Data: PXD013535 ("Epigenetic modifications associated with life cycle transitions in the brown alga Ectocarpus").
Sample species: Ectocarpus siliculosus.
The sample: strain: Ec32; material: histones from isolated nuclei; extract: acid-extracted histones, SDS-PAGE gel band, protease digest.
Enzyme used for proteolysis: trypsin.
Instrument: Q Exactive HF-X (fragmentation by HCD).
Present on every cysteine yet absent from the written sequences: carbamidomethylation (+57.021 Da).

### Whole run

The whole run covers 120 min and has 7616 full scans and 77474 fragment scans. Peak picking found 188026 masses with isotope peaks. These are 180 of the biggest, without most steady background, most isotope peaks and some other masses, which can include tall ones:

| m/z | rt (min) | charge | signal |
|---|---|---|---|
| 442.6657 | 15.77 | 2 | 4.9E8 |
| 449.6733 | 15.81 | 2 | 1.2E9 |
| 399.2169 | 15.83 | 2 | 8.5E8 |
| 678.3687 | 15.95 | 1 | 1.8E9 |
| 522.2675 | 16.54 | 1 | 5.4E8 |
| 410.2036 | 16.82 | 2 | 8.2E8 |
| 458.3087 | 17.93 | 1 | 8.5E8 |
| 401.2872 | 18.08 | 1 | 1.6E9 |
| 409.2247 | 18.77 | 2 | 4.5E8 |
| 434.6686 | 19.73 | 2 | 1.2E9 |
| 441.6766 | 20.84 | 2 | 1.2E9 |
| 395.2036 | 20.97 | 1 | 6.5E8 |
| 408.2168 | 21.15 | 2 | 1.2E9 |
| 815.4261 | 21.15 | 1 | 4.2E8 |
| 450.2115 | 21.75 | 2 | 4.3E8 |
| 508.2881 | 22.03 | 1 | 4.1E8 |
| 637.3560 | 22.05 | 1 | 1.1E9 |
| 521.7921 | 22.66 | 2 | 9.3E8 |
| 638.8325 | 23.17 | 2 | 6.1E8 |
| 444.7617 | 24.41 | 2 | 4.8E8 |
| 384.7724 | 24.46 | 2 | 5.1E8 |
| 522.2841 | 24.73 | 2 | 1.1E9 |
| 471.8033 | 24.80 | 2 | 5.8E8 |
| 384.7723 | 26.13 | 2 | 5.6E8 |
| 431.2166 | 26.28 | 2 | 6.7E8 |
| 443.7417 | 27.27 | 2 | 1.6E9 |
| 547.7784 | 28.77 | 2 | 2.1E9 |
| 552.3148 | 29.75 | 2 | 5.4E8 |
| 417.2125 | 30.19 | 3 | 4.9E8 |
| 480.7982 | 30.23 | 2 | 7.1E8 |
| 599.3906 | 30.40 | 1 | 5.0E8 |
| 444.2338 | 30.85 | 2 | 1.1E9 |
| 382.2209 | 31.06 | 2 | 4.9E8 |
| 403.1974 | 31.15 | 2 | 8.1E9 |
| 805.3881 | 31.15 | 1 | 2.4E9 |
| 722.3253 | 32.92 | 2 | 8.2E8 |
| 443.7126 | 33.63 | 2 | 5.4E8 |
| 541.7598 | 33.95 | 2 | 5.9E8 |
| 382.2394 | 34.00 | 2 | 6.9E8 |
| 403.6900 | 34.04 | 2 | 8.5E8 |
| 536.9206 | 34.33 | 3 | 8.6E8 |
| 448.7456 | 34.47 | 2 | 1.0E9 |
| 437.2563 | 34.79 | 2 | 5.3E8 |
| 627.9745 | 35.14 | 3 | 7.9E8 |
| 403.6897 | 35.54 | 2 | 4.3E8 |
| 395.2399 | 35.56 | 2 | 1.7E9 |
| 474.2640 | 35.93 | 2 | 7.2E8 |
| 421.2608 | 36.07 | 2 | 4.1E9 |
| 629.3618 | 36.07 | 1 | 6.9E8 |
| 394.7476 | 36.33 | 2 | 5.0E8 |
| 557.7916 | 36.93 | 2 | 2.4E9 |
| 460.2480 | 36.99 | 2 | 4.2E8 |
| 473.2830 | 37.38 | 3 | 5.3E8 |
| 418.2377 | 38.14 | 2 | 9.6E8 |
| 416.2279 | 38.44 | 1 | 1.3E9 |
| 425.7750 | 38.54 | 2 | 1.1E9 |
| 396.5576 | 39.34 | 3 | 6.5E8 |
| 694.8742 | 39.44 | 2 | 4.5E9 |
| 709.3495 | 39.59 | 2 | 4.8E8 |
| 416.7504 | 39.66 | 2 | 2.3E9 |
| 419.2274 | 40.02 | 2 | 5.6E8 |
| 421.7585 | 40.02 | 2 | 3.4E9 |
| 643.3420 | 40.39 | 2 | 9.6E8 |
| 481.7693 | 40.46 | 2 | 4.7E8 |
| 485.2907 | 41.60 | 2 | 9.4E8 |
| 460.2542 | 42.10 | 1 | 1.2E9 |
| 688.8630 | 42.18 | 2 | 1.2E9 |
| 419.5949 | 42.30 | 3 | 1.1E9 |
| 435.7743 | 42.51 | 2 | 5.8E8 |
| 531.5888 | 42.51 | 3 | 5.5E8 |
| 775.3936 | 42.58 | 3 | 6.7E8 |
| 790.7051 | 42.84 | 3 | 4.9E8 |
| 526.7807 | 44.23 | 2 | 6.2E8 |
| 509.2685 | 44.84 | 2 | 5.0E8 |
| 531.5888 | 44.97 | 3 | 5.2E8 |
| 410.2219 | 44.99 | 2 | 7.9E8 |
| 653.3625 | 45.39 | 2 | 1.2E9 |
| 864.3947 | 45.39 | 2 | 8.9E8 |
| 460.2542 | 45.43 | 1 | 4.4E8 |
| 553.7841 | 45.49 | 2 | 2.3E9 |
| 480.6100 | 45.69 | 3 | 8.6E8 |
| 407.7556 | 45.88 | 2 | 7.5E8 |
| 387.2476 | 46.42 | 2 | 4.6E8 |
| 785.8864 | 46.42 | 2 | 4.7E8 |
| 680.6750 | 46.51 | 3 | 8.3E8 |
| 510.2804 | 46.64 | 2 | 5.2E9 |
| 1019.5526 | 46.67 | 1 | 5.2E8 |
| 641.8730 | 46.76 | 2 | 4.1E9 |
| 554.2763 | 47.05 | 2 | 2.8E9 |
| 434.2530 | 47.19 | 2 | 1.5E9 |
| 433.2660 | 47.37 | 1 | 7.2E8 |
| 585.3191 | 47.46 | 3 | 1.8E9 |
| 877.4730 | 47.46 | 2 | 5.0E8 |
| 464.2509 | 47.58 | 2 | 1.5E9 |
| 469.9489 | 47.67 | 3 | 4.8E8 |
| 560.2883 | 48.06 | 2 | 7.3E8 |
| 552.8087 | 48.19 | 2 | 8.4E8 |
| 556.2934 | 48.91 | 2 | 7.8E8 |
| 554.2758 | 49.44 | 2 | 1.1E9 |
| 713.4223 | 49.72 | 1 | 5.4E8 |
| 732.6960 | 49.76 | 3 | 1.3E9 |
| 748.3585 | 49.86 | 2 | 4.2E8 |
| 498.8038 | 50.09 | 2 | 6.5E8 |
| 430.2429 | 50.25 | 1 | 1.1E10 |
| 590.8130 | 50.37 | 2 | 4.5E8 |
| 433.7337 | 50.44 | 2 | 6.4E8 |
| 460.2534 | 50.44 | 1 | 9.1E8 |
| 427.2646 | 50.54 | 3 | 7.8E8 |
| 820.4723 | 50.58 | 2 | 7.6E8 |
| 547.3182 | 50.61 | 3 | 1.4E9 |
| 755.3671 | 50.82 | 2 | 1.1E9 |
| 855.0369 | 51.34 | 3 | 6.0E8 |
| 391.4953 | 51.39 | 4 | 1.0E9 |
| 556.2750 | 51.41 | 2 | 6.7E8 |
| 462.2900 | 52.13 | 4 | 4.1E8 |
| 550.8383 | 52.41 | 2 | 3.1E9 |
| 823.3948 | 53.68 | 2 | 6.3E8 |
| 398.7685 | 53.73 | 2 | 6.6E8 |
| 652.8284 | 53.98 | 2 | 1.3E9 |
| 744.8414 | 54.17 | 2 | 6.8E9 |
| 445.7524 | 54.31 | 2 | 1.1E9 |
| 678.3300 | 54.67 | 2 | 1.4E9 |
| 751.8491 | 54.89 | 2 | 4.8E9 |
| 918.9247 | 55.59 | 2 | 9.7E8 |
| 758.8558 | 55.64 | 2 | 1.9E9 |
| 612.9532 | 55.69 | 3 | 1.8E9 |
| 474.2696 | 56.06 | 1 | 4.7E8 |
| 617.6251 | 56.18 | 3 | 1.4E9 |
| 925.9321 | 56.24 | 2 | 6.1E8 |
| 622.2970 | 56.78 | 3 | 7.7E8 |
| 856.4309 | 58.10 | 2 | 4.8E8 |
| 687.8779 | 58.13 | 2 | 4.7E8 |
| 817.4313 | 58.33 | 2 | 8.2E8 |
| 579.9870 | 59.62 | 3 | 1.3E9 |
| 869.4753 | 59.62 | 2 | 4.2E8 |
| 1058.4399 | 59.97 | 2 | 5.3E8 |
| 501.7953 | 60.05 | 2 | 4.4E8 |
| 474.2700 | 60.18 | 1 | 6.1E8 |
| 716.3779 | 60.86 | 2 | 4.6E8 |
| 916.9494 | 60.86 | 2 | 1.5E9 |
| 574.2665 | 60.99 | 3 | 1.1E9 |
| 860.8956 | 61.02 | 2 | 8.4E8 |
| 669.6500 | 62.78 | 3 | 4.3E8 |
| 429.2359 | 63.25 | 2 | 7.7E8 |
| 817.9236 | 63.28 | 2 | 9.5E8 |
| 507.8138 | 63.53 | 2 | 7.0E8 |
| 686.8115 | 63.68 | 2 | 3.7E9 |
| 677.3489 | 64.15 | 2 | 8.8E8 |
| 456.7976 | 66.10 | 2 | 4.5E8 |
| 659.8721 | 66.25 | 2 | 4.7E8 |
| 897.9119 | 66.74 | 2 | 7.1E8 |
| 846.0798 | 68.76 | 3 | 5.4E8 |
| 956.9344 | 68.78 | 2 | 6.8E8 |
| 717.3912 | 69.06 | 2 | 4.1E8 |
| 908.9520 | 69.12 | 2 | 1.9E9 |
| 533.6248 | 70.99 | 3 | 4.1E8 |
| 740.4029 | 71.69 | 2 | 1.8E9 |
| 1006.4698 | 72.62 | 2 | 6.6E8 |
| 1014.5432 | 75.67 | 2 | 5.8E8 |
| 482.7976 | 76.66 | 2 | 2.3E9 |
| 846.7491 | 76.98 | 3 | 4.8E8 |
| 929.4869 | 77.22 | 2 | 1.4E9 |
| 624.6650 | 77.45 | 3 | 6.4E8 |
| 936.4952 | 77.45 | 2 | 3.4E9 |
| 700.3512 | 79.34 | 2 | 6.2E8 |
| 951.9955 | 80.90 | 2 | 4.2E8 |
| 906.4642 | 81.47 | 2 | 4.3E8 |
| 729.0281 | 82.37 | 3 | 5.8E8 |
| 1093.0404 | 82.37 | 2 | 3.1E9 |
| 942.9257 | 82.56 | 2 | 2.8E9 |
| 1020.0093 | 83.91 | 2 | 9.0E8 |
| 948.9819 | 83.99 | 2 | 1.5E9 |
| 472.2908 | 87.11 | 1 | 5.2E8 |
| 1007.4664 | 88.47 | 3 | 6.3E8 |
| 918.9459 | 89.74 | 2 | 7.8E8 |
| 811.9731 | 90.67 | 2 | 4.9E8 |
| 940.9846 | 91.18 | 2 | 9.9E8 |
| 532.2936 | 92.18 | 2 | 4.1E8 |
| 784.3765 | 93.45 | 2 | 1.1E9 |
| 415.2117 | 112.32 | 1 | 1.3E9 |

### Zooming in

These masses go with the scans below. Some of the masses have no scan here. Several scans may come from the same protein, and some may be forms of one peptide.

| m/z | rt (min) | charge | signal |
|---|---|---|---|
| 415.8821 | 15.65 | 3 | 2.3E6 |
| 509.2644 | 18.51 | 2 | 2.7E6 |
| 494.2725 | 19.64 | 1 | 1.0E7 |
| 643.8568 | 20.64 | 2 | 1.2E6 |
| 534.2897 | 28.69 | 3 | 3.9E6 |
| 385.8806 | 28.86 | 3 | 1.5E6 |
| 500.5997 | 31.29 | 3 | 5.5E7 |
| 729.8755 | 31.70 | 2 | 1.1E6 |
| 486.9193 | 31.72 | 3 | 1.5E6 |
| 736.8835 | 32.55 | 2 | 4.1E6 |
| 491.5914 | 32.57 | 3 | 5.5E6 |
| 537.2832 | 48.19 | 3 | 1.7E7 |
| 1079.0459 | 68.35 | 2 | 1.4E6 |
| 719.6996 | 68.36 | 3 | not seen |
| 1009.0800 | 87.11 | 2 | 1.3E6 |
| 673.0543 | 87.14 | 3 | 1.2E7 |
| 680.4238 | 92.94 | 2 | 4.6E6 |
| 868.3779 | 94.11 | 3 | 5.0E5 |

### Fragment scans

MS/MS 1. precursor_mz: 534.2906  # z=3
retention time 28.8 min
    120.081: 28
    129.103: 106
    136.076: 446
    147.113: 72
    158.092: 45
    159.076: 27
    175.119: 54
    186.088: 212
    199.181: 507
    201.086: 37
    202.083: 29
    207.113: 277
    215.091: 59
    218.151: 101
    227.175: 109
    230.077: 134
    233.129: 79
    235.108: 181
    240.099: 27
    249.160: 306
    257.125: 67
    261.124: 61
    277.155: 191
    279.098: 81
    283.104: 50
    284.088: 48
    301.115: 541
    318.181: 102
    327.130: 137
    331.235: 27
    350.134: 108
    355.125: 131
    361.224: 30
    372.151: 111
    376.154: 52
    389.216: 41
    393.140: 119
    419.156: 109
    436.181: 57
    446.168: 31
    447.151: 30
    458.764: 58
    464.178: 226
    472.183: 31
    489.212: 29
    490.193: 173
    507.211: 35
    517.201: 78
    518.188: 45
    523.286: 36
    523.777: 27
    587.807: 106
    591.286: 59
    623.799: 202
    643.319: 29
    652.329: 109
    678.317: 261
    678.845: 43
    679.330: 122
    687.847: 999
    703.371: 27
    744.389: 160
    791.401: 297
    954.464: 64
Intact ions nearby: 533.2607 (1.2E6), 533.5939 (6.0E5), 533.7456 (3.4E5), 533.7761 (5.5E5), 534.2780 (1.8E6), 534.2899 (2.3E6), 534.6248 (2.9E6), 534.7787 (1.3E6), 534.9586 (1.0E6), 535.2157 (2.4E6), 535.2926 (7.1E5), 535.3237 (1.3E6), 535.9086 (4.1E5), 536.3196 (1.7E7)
Fragment matches: 147.11 (y1 +K), 703.37 (y6), 458.76 (y8++ +AK[Methyl]), 523.29 (y9++ +E), 587.81 (y10++ +E), 652.33 (y11++ +E), 687.85 (y12++ +A), 744.39 (y13++ +I), 227.18 (b2 +LI), 129.10 (y1-H2O), 643.32 (y11-H2O++), 678.85 (y12-H2O++), 679.33 (y12-NH3++), 199.18 (a2)
Potential peptides:
#1 LIAEEEAK[Methyl]EEAARK - 75%
Source protein: Eukaryotic translation initiation factor 5B (EIF5B, D8LKY1), if the peptide is right

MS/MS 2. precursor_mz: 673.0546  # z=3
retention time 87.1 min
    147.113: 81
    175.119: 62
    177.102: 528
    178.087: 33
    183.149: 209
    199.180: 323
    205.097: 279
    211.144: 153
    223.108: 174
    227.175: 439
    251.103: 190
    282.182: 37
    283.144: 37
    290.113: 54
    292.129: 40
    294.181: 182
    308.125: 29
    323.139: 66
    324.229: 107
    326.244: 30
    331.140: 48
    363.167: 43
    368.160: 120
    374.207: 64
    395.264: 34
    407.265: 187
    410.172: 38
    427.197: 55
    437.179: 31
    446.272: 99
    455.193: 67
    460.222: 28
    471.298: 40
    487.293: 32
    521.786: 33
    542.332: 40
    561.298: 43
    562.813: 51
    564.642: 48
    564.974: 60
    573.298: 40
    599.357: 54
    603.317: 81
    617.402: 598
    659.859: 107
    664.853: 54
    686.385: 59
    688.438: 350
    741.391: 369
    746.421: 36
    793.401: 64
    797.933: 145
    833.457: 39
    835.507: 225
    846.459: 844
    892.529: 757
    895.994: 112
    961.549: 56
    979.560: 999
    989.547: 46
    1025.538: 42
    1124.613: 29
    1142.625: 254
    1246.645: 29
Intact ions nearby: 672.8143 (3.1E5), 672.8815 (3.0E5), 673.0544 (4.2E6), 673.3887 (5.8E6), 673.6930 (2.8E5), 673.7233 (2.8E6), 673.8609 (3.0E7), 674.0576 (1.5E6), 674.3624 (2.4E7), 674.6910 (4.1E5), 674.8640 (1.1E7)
Fragment matches: 175.12 (y1 +R), 446.27 (y4 +SLA), 561.30 (y5 +D), 521.79 (y9++), 603.32 (y10++ +Y), 659.86 (y11++ +I), 741.39 (y12++ +Y), 797.93 (y13++ +L), 846.46 (y14++ +P), 564.64 (y14+++), 895.99 (y15++ +V), 227.18 (b2 +LL), 326.24 (b3 +V), 1025.54 (y9-NH3), 199.18 (a2), 374.21 (internal PLY), 487.29 (internal PLYI), 564.97 (y14+++ M+1)
Potential peptides:
#1 LLVPLYIYPLRDDSLAR - 99%
Source protein: Spherulation-specific family 4 (Esi_0011_0151, D8LCQ3)
Probably mixed in: GFYSGFAPILFK [z=2] - 147.11 (y1), 205.10 (b2), 294.18 (y2), 368.16 (b3), 407.27 (y3), 455.19 (b4), 617.40 (y5), 688.44 (y6), 835.51 (y7), 892.53 (y8), 979.56 (y9), 1142.63 (y10)

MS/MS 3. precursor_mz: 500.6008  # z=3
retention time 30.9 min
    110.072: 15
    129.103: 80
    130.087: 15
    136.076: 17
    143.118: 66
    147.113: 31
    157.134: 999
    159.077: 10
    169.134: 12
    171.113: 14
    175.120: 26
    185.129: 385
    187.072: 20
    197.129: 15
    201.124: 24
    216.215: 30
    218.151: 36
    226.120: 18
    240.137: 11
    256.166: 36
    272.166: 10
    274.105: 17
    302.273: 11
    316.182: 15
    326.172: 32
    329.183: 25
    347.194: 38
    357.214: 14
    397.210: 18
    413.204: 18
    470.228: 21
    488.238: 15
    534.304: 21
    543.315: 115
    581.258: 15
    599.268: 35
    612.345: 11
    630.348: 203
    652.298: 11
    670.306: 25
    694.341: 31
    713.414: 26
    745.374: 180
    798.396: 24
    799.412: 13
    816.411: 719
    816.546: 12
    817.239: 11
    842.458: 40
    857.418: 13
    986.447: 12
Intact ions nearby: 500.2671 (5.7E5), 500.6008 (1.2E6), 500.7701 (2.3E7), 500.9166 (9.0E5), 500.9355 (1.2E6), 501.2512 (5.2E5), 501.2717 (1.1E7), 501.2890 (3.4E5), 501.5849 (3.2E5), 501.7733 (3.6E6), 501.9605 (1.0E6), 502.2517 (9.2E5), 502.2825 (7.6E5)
Fragment matches: none made
Potential peptides: no peptide assigned

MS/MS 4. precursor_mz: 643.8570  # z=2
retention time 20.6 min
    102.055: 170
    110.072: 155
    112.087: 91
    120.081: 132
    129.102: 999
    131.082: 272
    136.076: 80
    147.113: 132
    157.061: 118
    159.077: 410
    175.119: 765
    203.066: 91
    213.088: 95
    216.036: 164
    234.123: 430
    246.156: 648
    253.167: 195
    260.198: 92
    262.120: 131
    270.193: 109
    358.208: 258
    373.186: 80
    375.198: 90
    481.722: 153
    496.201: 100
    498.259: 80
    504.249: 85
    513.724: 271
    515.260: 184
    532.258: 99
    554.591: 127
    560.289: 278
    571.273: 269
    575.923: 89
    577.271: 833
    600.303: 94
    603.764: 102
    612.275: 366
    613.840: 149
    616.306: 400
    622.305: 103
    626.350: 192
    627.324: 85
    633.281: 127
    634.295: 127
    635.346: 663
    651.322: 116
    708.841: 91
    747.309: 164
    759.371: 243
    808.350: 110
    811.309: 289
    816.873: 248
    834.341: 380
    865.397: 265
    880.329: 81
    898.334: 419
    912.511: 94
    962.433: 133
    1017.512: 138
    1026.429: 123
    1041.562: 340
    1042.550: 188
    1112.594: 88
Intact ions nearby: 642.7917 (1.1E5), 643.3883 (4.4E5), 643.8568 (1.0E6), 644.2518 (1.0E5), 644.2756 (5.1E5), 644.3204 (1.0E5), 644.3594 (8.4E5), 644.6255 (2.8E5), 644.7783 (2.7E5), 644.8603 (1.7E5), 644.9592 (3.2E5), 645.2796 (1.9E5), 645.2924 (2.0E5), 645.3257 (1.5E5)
Fragment matches: 175.12 (y1 +R), 246.16 (y2 +A), 375.20 (y3 +E), 504.25 (y4 +E), 633.28 (y5 +E), 1017.51 (y8 +K[Methyl]IE), 270.19 (b2 +IR), 912.51 (b7), 1041.56 (b8 +E), 1112.59 (b9 +A), 253.17 (b2-NH3), 635.35 (precursor-NH3++), 102.06 (imm E), 112.09 (imm R-NH3)
Potential peptides:
#1 IRK[Methyl]IEEEEAR - 60%
#2 IRKIE[Methyl]EEEAR - 25%
The site of the modification is ambiguous.
Source protein: Eukaryotic translation initiation factor 5B (EIF5B, D8LKY1)

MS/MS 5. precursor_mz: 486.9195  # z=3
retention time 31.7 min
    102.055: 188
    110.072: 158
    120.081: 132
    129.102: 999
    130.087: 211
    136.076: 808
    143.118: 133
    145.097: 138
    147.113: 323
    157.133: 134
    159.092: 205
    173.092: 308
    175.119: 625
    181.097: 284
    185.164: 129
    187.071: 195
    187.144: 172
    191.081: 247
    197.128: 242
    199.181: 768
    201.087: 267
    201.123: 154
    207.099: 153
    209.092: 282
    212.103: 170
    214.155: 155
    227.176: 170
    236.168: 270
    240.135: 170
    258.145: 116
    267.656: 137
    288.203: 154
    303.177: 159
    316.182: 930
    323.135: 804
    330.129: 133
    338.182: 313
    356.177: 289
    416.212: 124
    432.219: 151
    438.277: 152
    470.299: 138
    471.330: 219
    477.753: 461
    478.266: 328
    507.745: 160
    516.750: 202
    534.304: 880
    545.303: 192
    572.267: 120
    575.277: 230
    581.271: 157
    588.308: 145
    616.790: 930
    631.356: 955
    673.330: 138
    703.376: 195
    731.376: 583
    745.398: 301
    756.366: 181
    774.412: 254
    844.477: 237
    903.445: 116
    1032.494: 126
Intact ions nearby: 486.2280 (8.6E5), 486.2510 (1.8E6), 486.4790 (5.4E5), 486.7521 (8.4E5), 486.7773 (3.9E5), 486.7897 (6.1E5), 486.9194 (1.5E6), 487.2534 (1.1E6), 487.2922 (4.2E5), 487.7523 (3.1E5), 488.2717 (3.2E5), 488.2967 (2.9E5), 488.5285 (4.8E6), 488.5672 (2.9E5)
Fragment matches: 175.12 (y1 +R), 575.28 (y5), 703.38 (y6 +K), 774.41 (y7 +A), 903.45 (y8 +E), 1032.49 (y9 +E), 516.75 (y9++), 581.27 (y10++ +E), 616.79 (y11++ +A), 673.33 (y12++ +I), 227.18 (b2 +LI), 756.37 (b7), 507.75 (y9-H2O++), 572.27 (y10-H2O++), 199.18 (a2), 330.13 (internal AEE), 102.06 (imm E)
Potential peptides:
#1 LIAEEEAKEEAAR - 99%
Source protein: Eukaryotic translation initiation factor 5B (EIF5B, D8LKY1)

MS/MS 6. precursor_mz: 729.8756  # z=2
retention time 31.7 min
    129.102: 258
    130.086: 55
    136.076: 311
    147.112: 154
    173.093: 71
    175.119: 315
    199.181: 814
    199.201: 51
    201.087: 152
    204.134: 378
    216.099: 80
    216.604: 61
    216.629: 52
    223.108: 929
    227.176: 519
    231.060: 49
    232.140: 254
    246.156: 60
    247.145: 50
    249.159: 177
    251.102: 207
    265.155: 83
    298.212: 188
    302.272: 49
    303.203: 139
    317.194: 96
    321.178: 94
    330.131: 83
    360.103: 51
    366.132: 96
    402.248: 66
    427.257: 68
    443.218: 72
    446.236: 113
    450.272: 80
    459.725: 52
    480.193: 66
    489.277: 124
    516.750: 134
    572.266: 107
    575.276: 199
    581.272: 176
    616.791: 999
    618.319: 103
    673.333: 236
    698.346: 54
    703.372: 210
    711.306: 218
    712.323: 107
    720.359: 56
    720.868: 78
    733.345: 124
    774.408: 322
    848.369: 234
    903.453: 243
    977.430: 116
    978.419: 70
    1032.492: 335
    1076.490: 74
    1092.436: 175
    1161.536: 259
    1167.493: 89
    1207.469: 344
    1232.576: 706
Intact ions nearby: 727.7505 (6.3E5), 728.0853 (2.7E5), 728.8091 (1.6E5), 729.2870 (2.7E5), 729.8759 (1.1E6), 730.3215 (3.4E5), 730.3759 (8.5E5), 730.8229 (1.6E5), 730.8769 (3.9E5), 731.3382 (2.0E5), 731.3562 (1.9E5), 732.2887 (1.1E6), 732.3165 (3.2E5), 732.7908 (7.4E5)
Same neutral mass as scan 5, in a different charge state and at about the same time. Recurring here: scan 5's y6, y7, y8, y9, y9++, y10++, y11++ and y12++.
Fragment matches: 175.12 (y1 +R), 246.16 (y2 +A), 317.19 (y3 +A), 446.24 (y4 +E), 575.28 (y5 +E), 703.37 (y6 +K), 774.41 (y7 +A), 903.45 (y8 +E), 1032.49 (y9 +E), 516.75 (y9++), 1161.54 (y10 +E), 581.27 (y10++), 1232.58 (y11 +A), 616.79 (y11++), 673.33 (y12++ +I), 227.18 (b2 +LI), 298.21 (b3 +A), 427.26 (b4 +E), 572.27 (y10-H2O++), 199.18 (a2), 720.87 (precursor-H2O++), 173.09 (internal AE-CO), 201.09 (internal AE), 330.13 (internal AEE)
Potential peptides:
#1 LIAEEEAKEEAAR - 99%
Source protein: Eukaryotic translation initiation factor 5B (EIF5B, D8LKY1)
Probably mixed in: SYDDEDDESAVGR [z=2] - 232.14 (y2), 251.10 (b2), 366.13 (b3), 402.25 (y4), 489.28 (y5), 618.32 (y6), 733.35 (y7), 848.37 (y8), 1092.44 (y10), 1207.47 (y11)

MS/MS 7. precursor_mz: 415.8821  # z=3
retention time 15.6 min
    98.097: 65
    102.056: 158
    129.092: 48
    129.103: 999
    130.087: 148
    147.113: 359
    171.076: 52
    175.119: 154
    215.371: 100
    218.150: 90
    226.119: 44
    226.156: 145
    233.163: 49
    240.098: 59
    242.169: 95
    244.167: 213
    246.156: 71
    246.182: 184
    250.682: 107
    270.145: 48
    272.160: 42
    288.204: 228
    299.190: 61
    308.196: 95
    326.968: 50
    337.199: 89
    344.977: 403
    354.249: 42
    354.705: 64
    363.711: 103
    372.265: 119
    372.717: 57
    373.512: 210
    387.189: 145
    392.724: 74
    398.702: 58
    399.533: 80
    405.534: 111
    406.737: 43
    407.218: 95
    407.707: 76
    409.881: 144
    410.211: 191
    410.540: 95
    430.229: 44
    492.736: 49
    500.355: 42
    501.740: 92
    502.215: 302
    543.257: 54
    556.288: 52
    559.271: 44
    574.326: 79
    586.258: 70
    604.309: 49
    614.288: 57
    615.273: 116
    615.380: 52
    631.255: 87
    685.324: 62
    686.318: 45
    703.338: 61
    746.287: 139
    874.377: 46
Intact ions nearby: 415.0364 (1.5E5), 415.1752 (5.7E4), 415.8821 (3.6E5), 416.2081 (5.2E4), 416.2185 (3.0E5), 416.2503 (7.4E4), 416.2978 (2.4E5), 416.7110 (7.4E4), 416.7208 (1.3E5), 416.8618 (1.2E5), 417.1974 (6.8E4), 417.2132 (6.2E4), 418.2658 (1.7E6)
Fragment matches: 147.11 (y1 +K), 244.17 (y2 +P), 372.27 (y3 +K), 500.36 (y4 +K), 250.68 (y4++), 615.38 (y5 +D), 308.20 (y5++), 372.72 (y6++ +E), 430.23 (y7++ +D), 559.27 (y9++ +E[Methyl]D), 272.16 (b2 +KE[Methyl]), 387.19 (b3 +D), 502.22 (b4 +D), 631.26 (b5 +E), 746.29 (b6 +D), 874.38 (b7 +K), 501.74 (b8++ +K), 129.10 (y1-H2O), 130.09 (y1-NH3), 226.16 (y2-H2O), 354.25 (y3-H2O), 242.17 (y4-NH3++), 299.19 (y5-H2O++), 363.71 (y6-H2O++), 492.74 (b8-H2O++), 409.88 (precursor-H2O+++), 410.21 (precursor-NH3+++), 102.06 (imm E)
Potential peptides:
#1 KE[Methyl]DDEDKKPK - 75%
#2 KED[Methyl]DEDKKPK - 10%
The site of the modification is ambiguous.
Source protein: Eukaryotic translation initiation factor 5B (EIF5B, D8LKY1)

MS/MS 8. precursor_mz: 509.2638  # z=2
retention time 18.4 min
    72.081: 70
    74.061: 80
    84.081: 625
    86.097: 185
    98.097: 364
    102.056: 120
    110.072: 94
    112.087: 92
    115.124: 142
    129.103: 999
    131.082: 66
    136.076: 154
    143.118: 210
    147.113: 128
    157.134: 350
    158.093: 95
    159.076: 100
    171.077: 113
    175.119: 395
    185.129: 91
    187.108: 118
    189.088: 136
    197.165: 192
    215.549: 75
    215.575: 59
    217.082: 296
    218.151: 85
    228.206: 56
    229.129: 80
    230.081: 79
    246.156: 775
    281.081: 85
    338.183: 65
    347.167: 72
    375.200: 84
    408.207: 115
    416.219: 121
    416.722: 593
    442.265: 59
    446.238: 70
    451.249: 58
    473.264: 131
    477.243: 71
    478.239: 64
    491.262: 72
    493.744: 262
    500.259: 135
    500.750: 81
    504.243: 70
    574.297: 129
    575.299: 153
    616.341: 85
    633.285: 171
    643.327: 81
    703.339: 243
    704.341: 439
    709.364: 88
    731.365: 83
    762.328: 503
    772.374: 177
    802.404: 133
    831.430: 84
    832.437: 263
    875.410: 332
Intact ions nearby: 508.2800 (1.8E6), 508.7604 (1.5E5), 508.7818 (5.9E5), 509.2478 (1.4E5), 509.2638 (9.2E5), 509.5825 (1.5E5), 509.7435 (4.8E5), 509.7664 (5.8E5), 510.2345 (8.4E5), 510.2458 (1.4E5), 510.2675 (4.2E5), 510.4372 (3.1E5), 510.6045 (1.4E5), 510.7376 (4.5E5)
Fragment matches: 175.12 (y1 +R), 246.16 (y2 +A), 375.20 (y3 +E), 504.24 (y4 +E), 633.29 (y5 +E), 762.33 (y6 +E), 875.41 (y7 +I), 643.33 (b5), 772.37 (b6 +E), 158.09 (y1-NH3), 229.13 (y2-NH3), 115.12 (a1), 228.21 (a2), 500.26 (precursor-H2O++), 500.75 (precursor-NH3++), 86.10 (imm L/I), 102.06 (imm E), 112.09 (imm R-NH3)
Potential peptides:
#1 K[Methyl]IEEEEAR - 90%
Source protein: Eukaryotic translation initiation factor 5B (EIF5B, D8LKY1)

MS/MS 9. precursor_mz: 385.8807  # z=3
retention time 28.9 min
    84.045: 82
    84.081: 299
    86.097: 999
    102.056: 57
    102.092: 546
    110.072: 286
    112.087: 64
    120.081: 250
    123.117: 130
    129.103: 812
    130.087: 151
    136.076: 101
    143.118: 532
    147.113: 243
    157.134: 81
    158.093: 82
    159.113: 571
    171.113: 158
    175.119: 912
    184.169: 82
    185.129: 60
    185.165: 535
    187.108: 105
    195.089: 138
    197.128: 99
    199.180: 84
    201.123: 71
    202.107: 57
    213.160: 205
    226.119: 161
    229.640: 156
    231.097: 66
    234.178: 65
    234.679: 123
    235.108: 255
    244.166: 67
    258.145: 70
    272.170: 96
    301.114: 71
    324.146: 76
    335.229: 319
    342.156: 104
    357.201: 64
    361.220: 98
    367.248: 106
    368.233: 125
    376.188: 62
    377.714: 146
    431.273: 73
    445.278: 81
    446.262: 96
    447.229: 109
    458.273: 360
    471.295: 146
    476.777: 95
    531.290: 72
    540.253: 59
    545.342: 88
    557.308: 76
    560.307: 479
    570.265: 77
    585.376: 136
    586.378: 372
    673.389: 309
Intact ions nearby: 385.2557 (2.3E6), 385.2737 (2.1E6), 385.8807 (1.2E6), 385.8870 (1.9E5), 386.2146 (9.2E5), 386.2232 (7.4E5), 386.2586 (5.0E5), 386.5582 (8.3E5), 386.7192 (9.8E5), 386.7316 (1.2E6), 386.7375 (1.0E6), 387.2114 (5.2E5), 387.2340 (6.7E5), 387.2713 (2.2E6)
Fragment matches: 175.12 (y1 +R), 361.22 (y3 +SV), 458.27 (y4 +P), 229.64 (y4++), 195.09 (b2 +HG), 342.16 (b3 +F), 570.27 (b5 +LD), 158.09 (y1-NH3), 324.15 (b3-H2O), 376.19 (internal FLD), 84.08 (imm K-NH3), 86.10 (imm L/I), 110.07 (imm H), 112.09 (imm R-NH3), 120.08 (imm F)
Potential peptides:
#1 HGFLDKPSVR - 99%
Source protein: Fe2OG dioxygenase domain-containing protein (Esi_0079_0052, D7G6S4)

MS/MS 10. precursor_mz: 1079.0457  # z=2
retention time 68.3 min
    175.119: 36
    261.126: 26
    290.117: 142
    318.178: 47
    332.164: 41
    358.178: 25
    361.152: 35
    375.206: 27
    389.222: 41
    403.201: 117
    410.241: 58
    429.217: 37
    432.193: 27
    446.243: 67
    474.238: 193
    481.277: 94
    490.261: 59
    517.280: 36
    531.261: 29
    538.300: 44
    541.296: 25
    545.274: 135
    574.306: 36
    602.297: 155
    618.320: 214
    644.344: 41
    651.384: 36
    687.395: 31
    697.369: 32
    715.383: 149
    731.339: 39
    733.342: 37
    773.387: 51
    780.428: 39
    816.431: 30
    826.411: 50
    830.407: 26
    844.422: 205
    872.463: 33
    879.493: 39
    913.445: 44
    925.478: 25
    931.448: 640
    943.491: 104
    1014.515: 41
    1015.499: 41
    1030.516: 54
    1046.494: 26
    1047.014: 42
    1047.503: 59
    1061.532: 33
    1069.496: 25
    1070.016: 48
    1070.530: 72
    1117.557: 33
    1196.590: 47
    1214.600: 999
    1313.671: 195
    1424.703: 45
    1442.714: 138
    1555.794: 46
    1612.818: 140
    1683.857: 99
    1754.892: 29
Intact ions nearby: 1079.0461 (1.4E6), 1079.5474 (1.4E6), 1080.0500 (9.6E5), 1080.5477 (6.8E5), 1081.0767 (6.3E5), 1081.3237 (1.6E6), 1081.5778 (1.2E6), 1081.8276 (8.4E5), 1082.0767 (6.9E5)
Fragment matches: 318.18 (y4), 490.26 (y6 +TA), 618.32 (y8 +GA), 733.34 (y9 +D), 931.45 (y11 +PT), 1030.52 (y12 +V), 1117.56 (y13 +S), 1214.60 (y14 +P), 1313.67 (y15 +V), 1442.71 (y16 +E), 1555.79 (y17 +L), 1612.82 (y18 +G), 1683.86 (y19 +A), 1754.89 (y20 +A), 290.12 (b3 +AAM[Oxidation]), 403.20 (b4 +L), 474.24 (b5 +A), 545.27 (b6 +A), 602.30 (b7 +G), 715.38 (b8 +L), 844.42 (b9 +E), 943.49 (b10 +V), 913.45 (y11-H2O), 1196.59 (y14-H2O), 1424.70 (y16-H2O), 410.24 (b5-CH4SO), 481.28 (b6-CH4SO), 538.30 (b7-CH4SO), 651.38 (b8-CH4SO), 697.37 (b8-H2O), 780.43 (b9-CH4SO), 826.41 (b9-H2O), 879.49 (b10-CH4SO), 925.48 (b10-H2O), 375.21 (a4), 446.24 (a5), 517.28 (a6), 816.43 (a9), 1070.53 (precursor-NH3++), 261.13 (internal M[Oxidation]L), 332.16 (internal AM[Oxidation]L)
Potential peptides:
#1 AAM[Oxidation]LAAGLEVPSVPTDGATAGGGK - 99%
Source protein: Eukaryotic translation initiation factor 5B (EIF5B, D8LKY1)

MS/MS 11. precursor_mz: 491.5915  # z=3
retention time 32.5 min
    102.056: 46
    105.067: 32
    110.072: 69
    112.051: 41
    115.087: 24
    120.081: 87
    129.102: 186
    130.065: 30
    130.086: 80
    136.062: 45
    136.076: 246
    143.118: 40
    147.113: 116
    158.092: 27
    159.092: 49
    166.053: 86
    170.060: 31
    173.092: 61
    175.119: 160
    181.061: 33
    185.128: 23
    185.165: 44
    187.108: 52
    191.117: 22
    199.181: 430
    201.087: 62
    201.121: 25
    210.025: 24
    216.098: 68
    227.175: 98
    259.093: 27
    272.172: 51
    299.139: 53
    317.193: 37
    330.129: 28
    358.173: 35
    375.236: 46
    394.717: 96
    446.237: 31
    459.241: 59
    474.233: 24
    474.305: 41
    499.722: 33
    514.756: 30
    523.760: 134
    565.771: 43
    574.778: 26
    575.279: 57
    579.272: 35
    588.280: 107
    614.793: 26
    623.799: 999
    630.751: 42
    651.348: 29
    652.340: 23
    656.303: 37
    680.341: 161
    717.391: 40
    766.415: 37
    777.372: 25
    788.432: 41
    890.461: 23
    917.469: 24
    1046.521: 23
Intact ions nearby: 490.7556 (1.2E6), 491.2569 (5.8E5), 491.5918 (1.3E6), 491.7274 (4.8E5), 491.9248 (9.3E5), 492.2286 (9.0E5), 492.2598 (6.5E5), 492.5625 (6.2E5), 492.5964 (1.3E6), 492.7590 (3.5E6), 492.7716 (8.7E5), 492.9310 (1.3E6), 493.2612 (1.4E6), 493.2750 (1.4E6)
Relative to scan 5, this peptide measures about 14.02 Da heavier. Recurring here: scan 5's b2, y1 and y5. Shifted by that mass, divided by the ion's charge: that scan's y6 to 717.39, y7 to 788.43, y8 to 917.47, y9 to 1046.52, y9++ to 523.76.
Fragment matches: 175.12 (y1 +R), 317.19 (y3 +AA), 446.24 (y4 +E), 575.28 (y5 +E), 717.39 (y6 +K[Methyl]), 788.43 (y7 +A), 394.72 (y7++), 917.47 (y8 +E), 459.24 (y8++), 1046.52 (y9 +E), 523.76 (y9++), 588.28 (y10++ +E), 623.80 (y11++ +A), 680.34 (y12++ +I), 227.18 (b2 +LI), 158.09 (y1-NH3), 514.76 (y9-H2O++), 579.27 (y10-H2O++), 614.79 (y11-H2O++), 199.18 (a2), 173.09 (internal AE-CO), 185.13 (internal IA), 201.09 (internal AE), 259.09 (internal EE), 330.13 (internal AEE), 102.06 (imm E)
Potential peptides:
#1 LIAEEEAK[Methyl]EEAAR - 90%
Source protein: Eukaryotic translation initiation factor 5B (EIF5B, D8LKY1)

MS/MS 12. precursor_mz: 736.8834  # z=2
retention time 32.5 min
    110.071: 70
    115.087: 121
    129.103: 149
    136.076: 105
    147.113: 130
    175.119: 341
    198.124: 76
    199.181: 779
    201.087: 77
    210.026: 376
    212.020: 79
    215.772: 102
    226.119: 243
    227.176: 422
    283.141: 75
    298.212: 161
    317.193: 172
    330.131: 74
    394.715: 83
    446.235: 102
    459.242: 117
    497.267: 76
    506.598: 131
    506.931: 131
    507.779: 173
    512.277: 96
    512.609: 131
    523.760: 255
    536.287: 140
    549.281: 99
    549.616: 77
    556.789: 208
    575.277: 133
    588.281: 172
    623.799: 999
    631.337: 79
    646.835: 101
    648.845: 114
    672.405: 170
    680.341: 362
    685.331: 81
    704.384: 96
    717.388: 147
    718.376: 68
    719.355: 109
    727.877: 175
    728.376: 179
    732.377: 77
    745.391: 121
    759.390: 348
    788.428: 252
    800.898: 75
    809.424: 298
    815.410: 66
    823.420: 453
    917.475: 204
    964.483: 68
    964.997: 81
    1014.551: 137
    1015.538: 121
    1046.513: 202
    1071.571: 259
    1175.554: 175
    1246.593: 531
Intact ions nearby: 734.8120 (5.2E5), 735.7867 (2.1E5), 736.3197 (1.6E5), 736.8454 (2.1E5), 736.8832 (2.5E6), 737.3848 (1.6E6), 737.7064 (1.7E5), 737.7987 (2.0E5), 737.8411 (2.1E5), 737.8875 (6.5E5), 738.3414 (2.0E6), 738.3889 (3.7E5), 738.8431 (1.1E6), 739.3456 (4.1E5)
The same neutral mass as scan 11, at another charge and at about the same time. Recurring here: that scan's y7++, y8, y8++, y9, y9++, y10++, y11++ and y12++.
Fragment matches: 175.12 (y1 +R), 317.19 (y3 +AA), 446.24 (y4 +E), 575.28 (y5 +E), 717.39 (y6 +K[Methyl]), 788.43 (y7 +A), 394.72 (y7++), 917.48 (y8 +E), 459.24 (y8++), 1046.51 (y9 +E), 523.76 (y9++), 1175.55 (y10 +E), 588.28 (y10++), 1246.59 (y11 +A), 623.80 (y11++), 680.34 (y12++ +I), 227.18 (b2 +LI), 298.21 (b3 +A), 199.18 (a2), 727.88 (precursor-H2O++), 728.38 (precursor-NH3++), 201.09 (internal AE), 330.13 (internal AEE)
Potential peptides:
#1 LIAEEEAK[Methyl]EEAAR - 90%
Source protein: Eukaryotic translation initiation factor 5B (EIF5B, D8LKY1)

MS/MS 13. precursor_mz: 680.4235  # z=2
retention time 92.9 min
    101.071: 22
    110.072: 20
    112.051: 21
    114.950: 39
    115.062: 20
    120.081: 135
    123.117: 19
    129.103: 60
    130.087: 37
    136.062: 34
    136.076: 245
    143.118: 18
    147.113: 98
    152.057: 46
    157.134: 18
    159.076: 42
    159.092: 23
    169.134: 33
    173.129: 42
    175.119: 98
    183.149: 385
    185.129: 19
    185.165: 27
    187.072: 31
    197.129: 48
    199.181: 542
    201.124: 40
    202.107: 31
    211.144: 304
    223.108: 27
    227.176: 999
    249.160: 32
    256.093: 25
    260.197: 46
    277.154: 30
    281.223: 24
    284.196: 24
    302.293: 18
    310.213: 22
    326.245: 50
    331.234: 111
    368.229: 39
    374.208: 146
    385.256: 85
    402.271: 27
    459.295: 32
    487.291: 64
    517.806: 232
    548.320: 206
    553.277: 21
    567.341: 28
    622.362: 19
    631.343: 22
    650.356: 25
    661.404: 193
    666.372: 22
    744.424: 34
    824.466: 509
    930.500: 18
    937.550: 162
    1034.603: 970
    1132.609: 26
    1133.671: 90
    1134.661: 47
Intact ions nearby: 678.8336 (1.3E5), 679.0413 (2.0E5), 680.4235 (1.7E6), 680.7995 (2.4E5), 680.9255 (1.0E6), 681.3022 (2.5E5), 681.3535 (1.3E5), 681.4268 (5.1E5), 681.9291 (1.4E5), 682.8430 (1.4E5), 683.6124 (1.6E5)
Compared with scan 2, this peptide measures about 657.31 Da lighter. The peaks in common include that scan's b2, b3 and y1. Moved by the same mass, divided by the ion's charge: that scan's y14++ to 517.81 (y8++ here), y15++ to 567.34 (y9++ here).
Fragment matches: 175.12 (y1 +R), 385.26 (y3 +PL), 548.32 (y4 +Y), 661.40 (y5 +I), 824.47 (y6 +Y), 937.55 (y7 +L), 1034.60 (y8 +P), 517.81 (y8++), 1133.67 (y9 +V), 567.34 (y9++), 227.18 (b2 +LL), 326.25 (b3 +V), 368.23 (y3-NH3), 199.18 (a2), 169.13 (internal VP-CO), 183.15 (internal PL-CO), 197.13 (internal VP), 211.14 (internal PL), 249.16 (internal LY-CO), 277.15 (internal LY), 310.21 (internal LVP), 374.21 (internal PLY), 487.29 (internal PLYI), 650.36 (internal PLYIY), 136.08 (imm Y)
Potential peptides:
#1 LLVPLYIYPLR - 99%
Source protein: Spherulation-specific family 4 (Esi_0011_0151, D8LCQ3)

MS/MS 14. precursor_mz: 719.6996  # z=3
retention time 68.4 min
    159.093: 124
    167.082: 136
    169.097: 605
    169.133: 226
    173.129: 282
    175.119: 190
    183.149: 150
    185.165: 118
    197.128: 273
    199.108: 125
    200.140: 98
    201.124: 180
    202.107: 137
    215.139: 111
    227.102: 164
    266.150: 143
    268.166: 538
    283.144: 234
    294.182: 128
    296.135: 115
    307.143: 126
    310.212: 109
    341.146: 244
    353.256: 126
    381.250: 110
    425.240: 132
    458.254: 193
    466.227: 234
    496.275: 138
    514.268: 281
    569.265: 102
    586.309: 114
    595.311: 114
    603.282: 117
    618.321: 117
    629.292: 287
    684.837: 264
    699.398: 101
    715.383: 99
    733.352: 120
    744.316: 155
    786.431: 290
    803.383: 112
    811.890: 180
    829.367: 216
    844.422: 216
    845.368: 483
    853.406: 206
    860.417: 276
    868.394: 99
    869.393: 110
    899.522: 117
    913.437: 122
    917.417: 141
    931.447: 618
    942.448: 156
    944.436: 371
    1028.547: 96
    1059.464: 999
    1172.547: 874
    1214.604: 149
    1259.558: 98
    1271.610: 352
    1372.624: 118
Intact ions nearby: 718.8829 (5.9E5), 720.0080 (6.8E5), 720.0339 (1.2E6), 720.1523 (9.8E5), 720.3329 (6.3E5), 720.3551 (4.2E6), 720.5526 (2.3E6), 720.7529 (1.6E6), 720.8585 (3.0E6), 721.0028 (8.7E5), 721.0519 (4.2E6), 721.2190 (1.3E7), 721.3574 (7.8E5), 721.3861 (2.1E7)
Same neutral mass as scan 10, at another charge and at about the same time. The peaks in common include scan 10's b8, b9, y8, y9, y11 and y14.
Fragment matches: 618.32 (y8), 733.35 (y9 +D), 931.45 (y11 +PT), 466.23 (y11++), 1214.60 (y14 +PSV), 715.38 (b8), 844.42 (b9 +E), 913.44 (y11-H2O)
Potential peptides:
#1 AAM[Oxidation]LAAGLEVPSVPTDGATAGGGK - 90%
Source protein: Eukaryotic translation initiation factor 5B (EIF5B, D8LKY1)

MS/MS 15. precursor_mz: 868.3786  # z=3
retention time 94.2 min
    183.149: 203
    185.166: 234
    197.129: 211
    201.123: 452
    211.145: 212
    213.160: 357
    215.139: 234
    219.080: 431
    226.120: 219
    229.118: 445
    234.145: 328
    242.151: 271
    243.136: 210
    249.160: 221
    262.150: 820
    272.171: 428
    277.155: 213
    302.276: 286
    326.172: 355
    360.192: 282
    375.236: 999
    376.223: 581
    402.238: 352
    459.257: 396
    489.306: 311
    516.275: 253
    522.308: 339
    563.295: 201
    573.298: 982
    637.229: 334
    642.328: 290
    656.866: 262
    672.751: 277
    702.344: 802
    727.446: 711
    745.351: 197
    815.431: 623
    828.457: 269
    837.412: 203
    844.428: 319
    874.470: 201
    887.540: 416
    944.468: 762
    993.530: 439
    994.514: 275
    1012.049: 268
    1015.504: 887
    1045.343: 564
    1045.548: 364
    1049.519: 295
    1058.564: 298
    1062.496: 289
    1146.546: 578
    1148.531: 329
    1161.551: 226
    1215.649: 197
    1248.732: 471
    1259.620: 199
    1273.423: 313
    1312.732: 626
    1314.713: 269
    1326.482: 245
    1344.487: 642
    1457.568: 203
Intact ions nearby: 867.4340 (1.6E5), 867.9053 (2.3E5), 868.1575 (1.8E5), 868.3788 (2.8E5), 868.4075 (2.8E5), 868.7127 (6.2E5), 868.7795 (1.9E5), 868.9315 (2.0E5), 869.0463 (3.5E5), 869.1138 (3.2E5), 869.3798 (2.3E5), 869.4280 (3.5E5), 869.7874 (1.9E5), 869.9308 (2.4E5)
Fragment matches: 234.15 (y2 +SK), 402.24 (y4 +PA), 459.26 (y5 +G), 516.28 (y6 +G), 573.30 (y7 +G), 702.34 (y8 +E), 815.43 (y9 +I), 944.47 (y10 +E), 1015.50 (y11 +A), 1146.55 (y12 +M), 1259.62 (y13 +L), 837.41 (y17++), 1045.34 (b14), 1344.49 (b17 +LDA), 1457.57 (b18 +L), 1326.48 (b17-H2O), 226.12 (internal GPA)
Potential peptides:
#1 GGGGGGGGGDDADDLDALMAEIEGGGPASK - 90%
Source protein: Eukaryotic translation initiation factor 5B (EIF5B, D8LKY1)

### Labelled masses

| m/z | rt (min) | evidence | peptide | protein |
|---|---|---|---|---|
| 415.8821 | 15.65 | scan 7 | KE[Methyl]DDEDKKPK (site uncertain) | EIF5B |
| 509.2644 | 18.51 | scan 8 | K[Methyl]IEEEEAR | EIF5B |
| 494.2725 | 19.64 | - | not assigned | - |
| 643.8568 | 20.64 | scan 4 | IRK[Methyl]IEEEEAR (site uncertain) | EIF5B |
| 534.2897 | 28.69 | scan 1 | LIAEEEAK[Methyl]EEAARK (uncertain) | EIF5B, if the peptide is right |
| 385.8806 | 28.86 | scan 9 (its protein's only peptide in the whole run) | HGFLDKPSVR | Fe2OG dioxygenase domain-containing protein (D7G6S4) (rests on one peptide) |
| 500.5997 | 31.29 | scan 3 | not assigned | - |
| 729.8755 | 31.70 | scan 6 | LIAEEEAKEEAAR | EIF5B |
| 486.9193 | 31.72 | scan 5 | LIAEEEAKEEAAR | EIF5B |
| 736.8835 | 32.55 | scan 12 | LIAEEEAK[Methyl]EEAAR | EIF5B |
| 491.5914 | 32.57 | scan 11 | LIAEEEAK[Methyl]EEAAR | EIF5B |
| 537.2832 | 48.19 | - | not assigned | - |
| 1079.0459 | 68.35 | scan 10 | AAM[Oxidation]LAAGLEVPSVPTDGATAGGGK | EIF5B |
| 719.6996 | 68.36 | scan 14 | AAM[Oxidation]LAAGLEVPSVPTDGATAGGGK | EIF5B |
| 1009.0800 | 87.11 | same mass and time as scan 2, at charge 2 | LLVPLYIYPLRDDSLAR | Spherulation-specific family 4 (D8LCQ3) |
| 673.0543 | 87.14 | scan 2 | LLVPLYIYPLRDDSLAR | Spherulation-specific family 4 (D8LCQ3) |
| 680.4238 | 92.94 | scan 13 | LLVPLYIYPLR | Spherulation-specific family 4 (D8LCQ3) |
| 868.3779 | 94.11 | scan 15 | GGGGGGGGGDDADDLDALMAEIEGGGPASK | EIF5B |

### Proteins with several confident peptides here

- Scans 2 and 13: 2 peptides of Spherulation-specific family 4 (Esi_0011_0151, D8LCQ3). These scans cover residues 3-19 of its 333 residues.
- Scans 4, 5, 6, 7, 8, 10, 11, 12, 14 and 15: 6 peptides of Eukaryotic translation initiation factor 5B (EIF5B, D8LKY1). These scans cover residues 51-80, 143-152, 174-196 and 240-263 of its 1036 residues. Scan 1 may belong here too.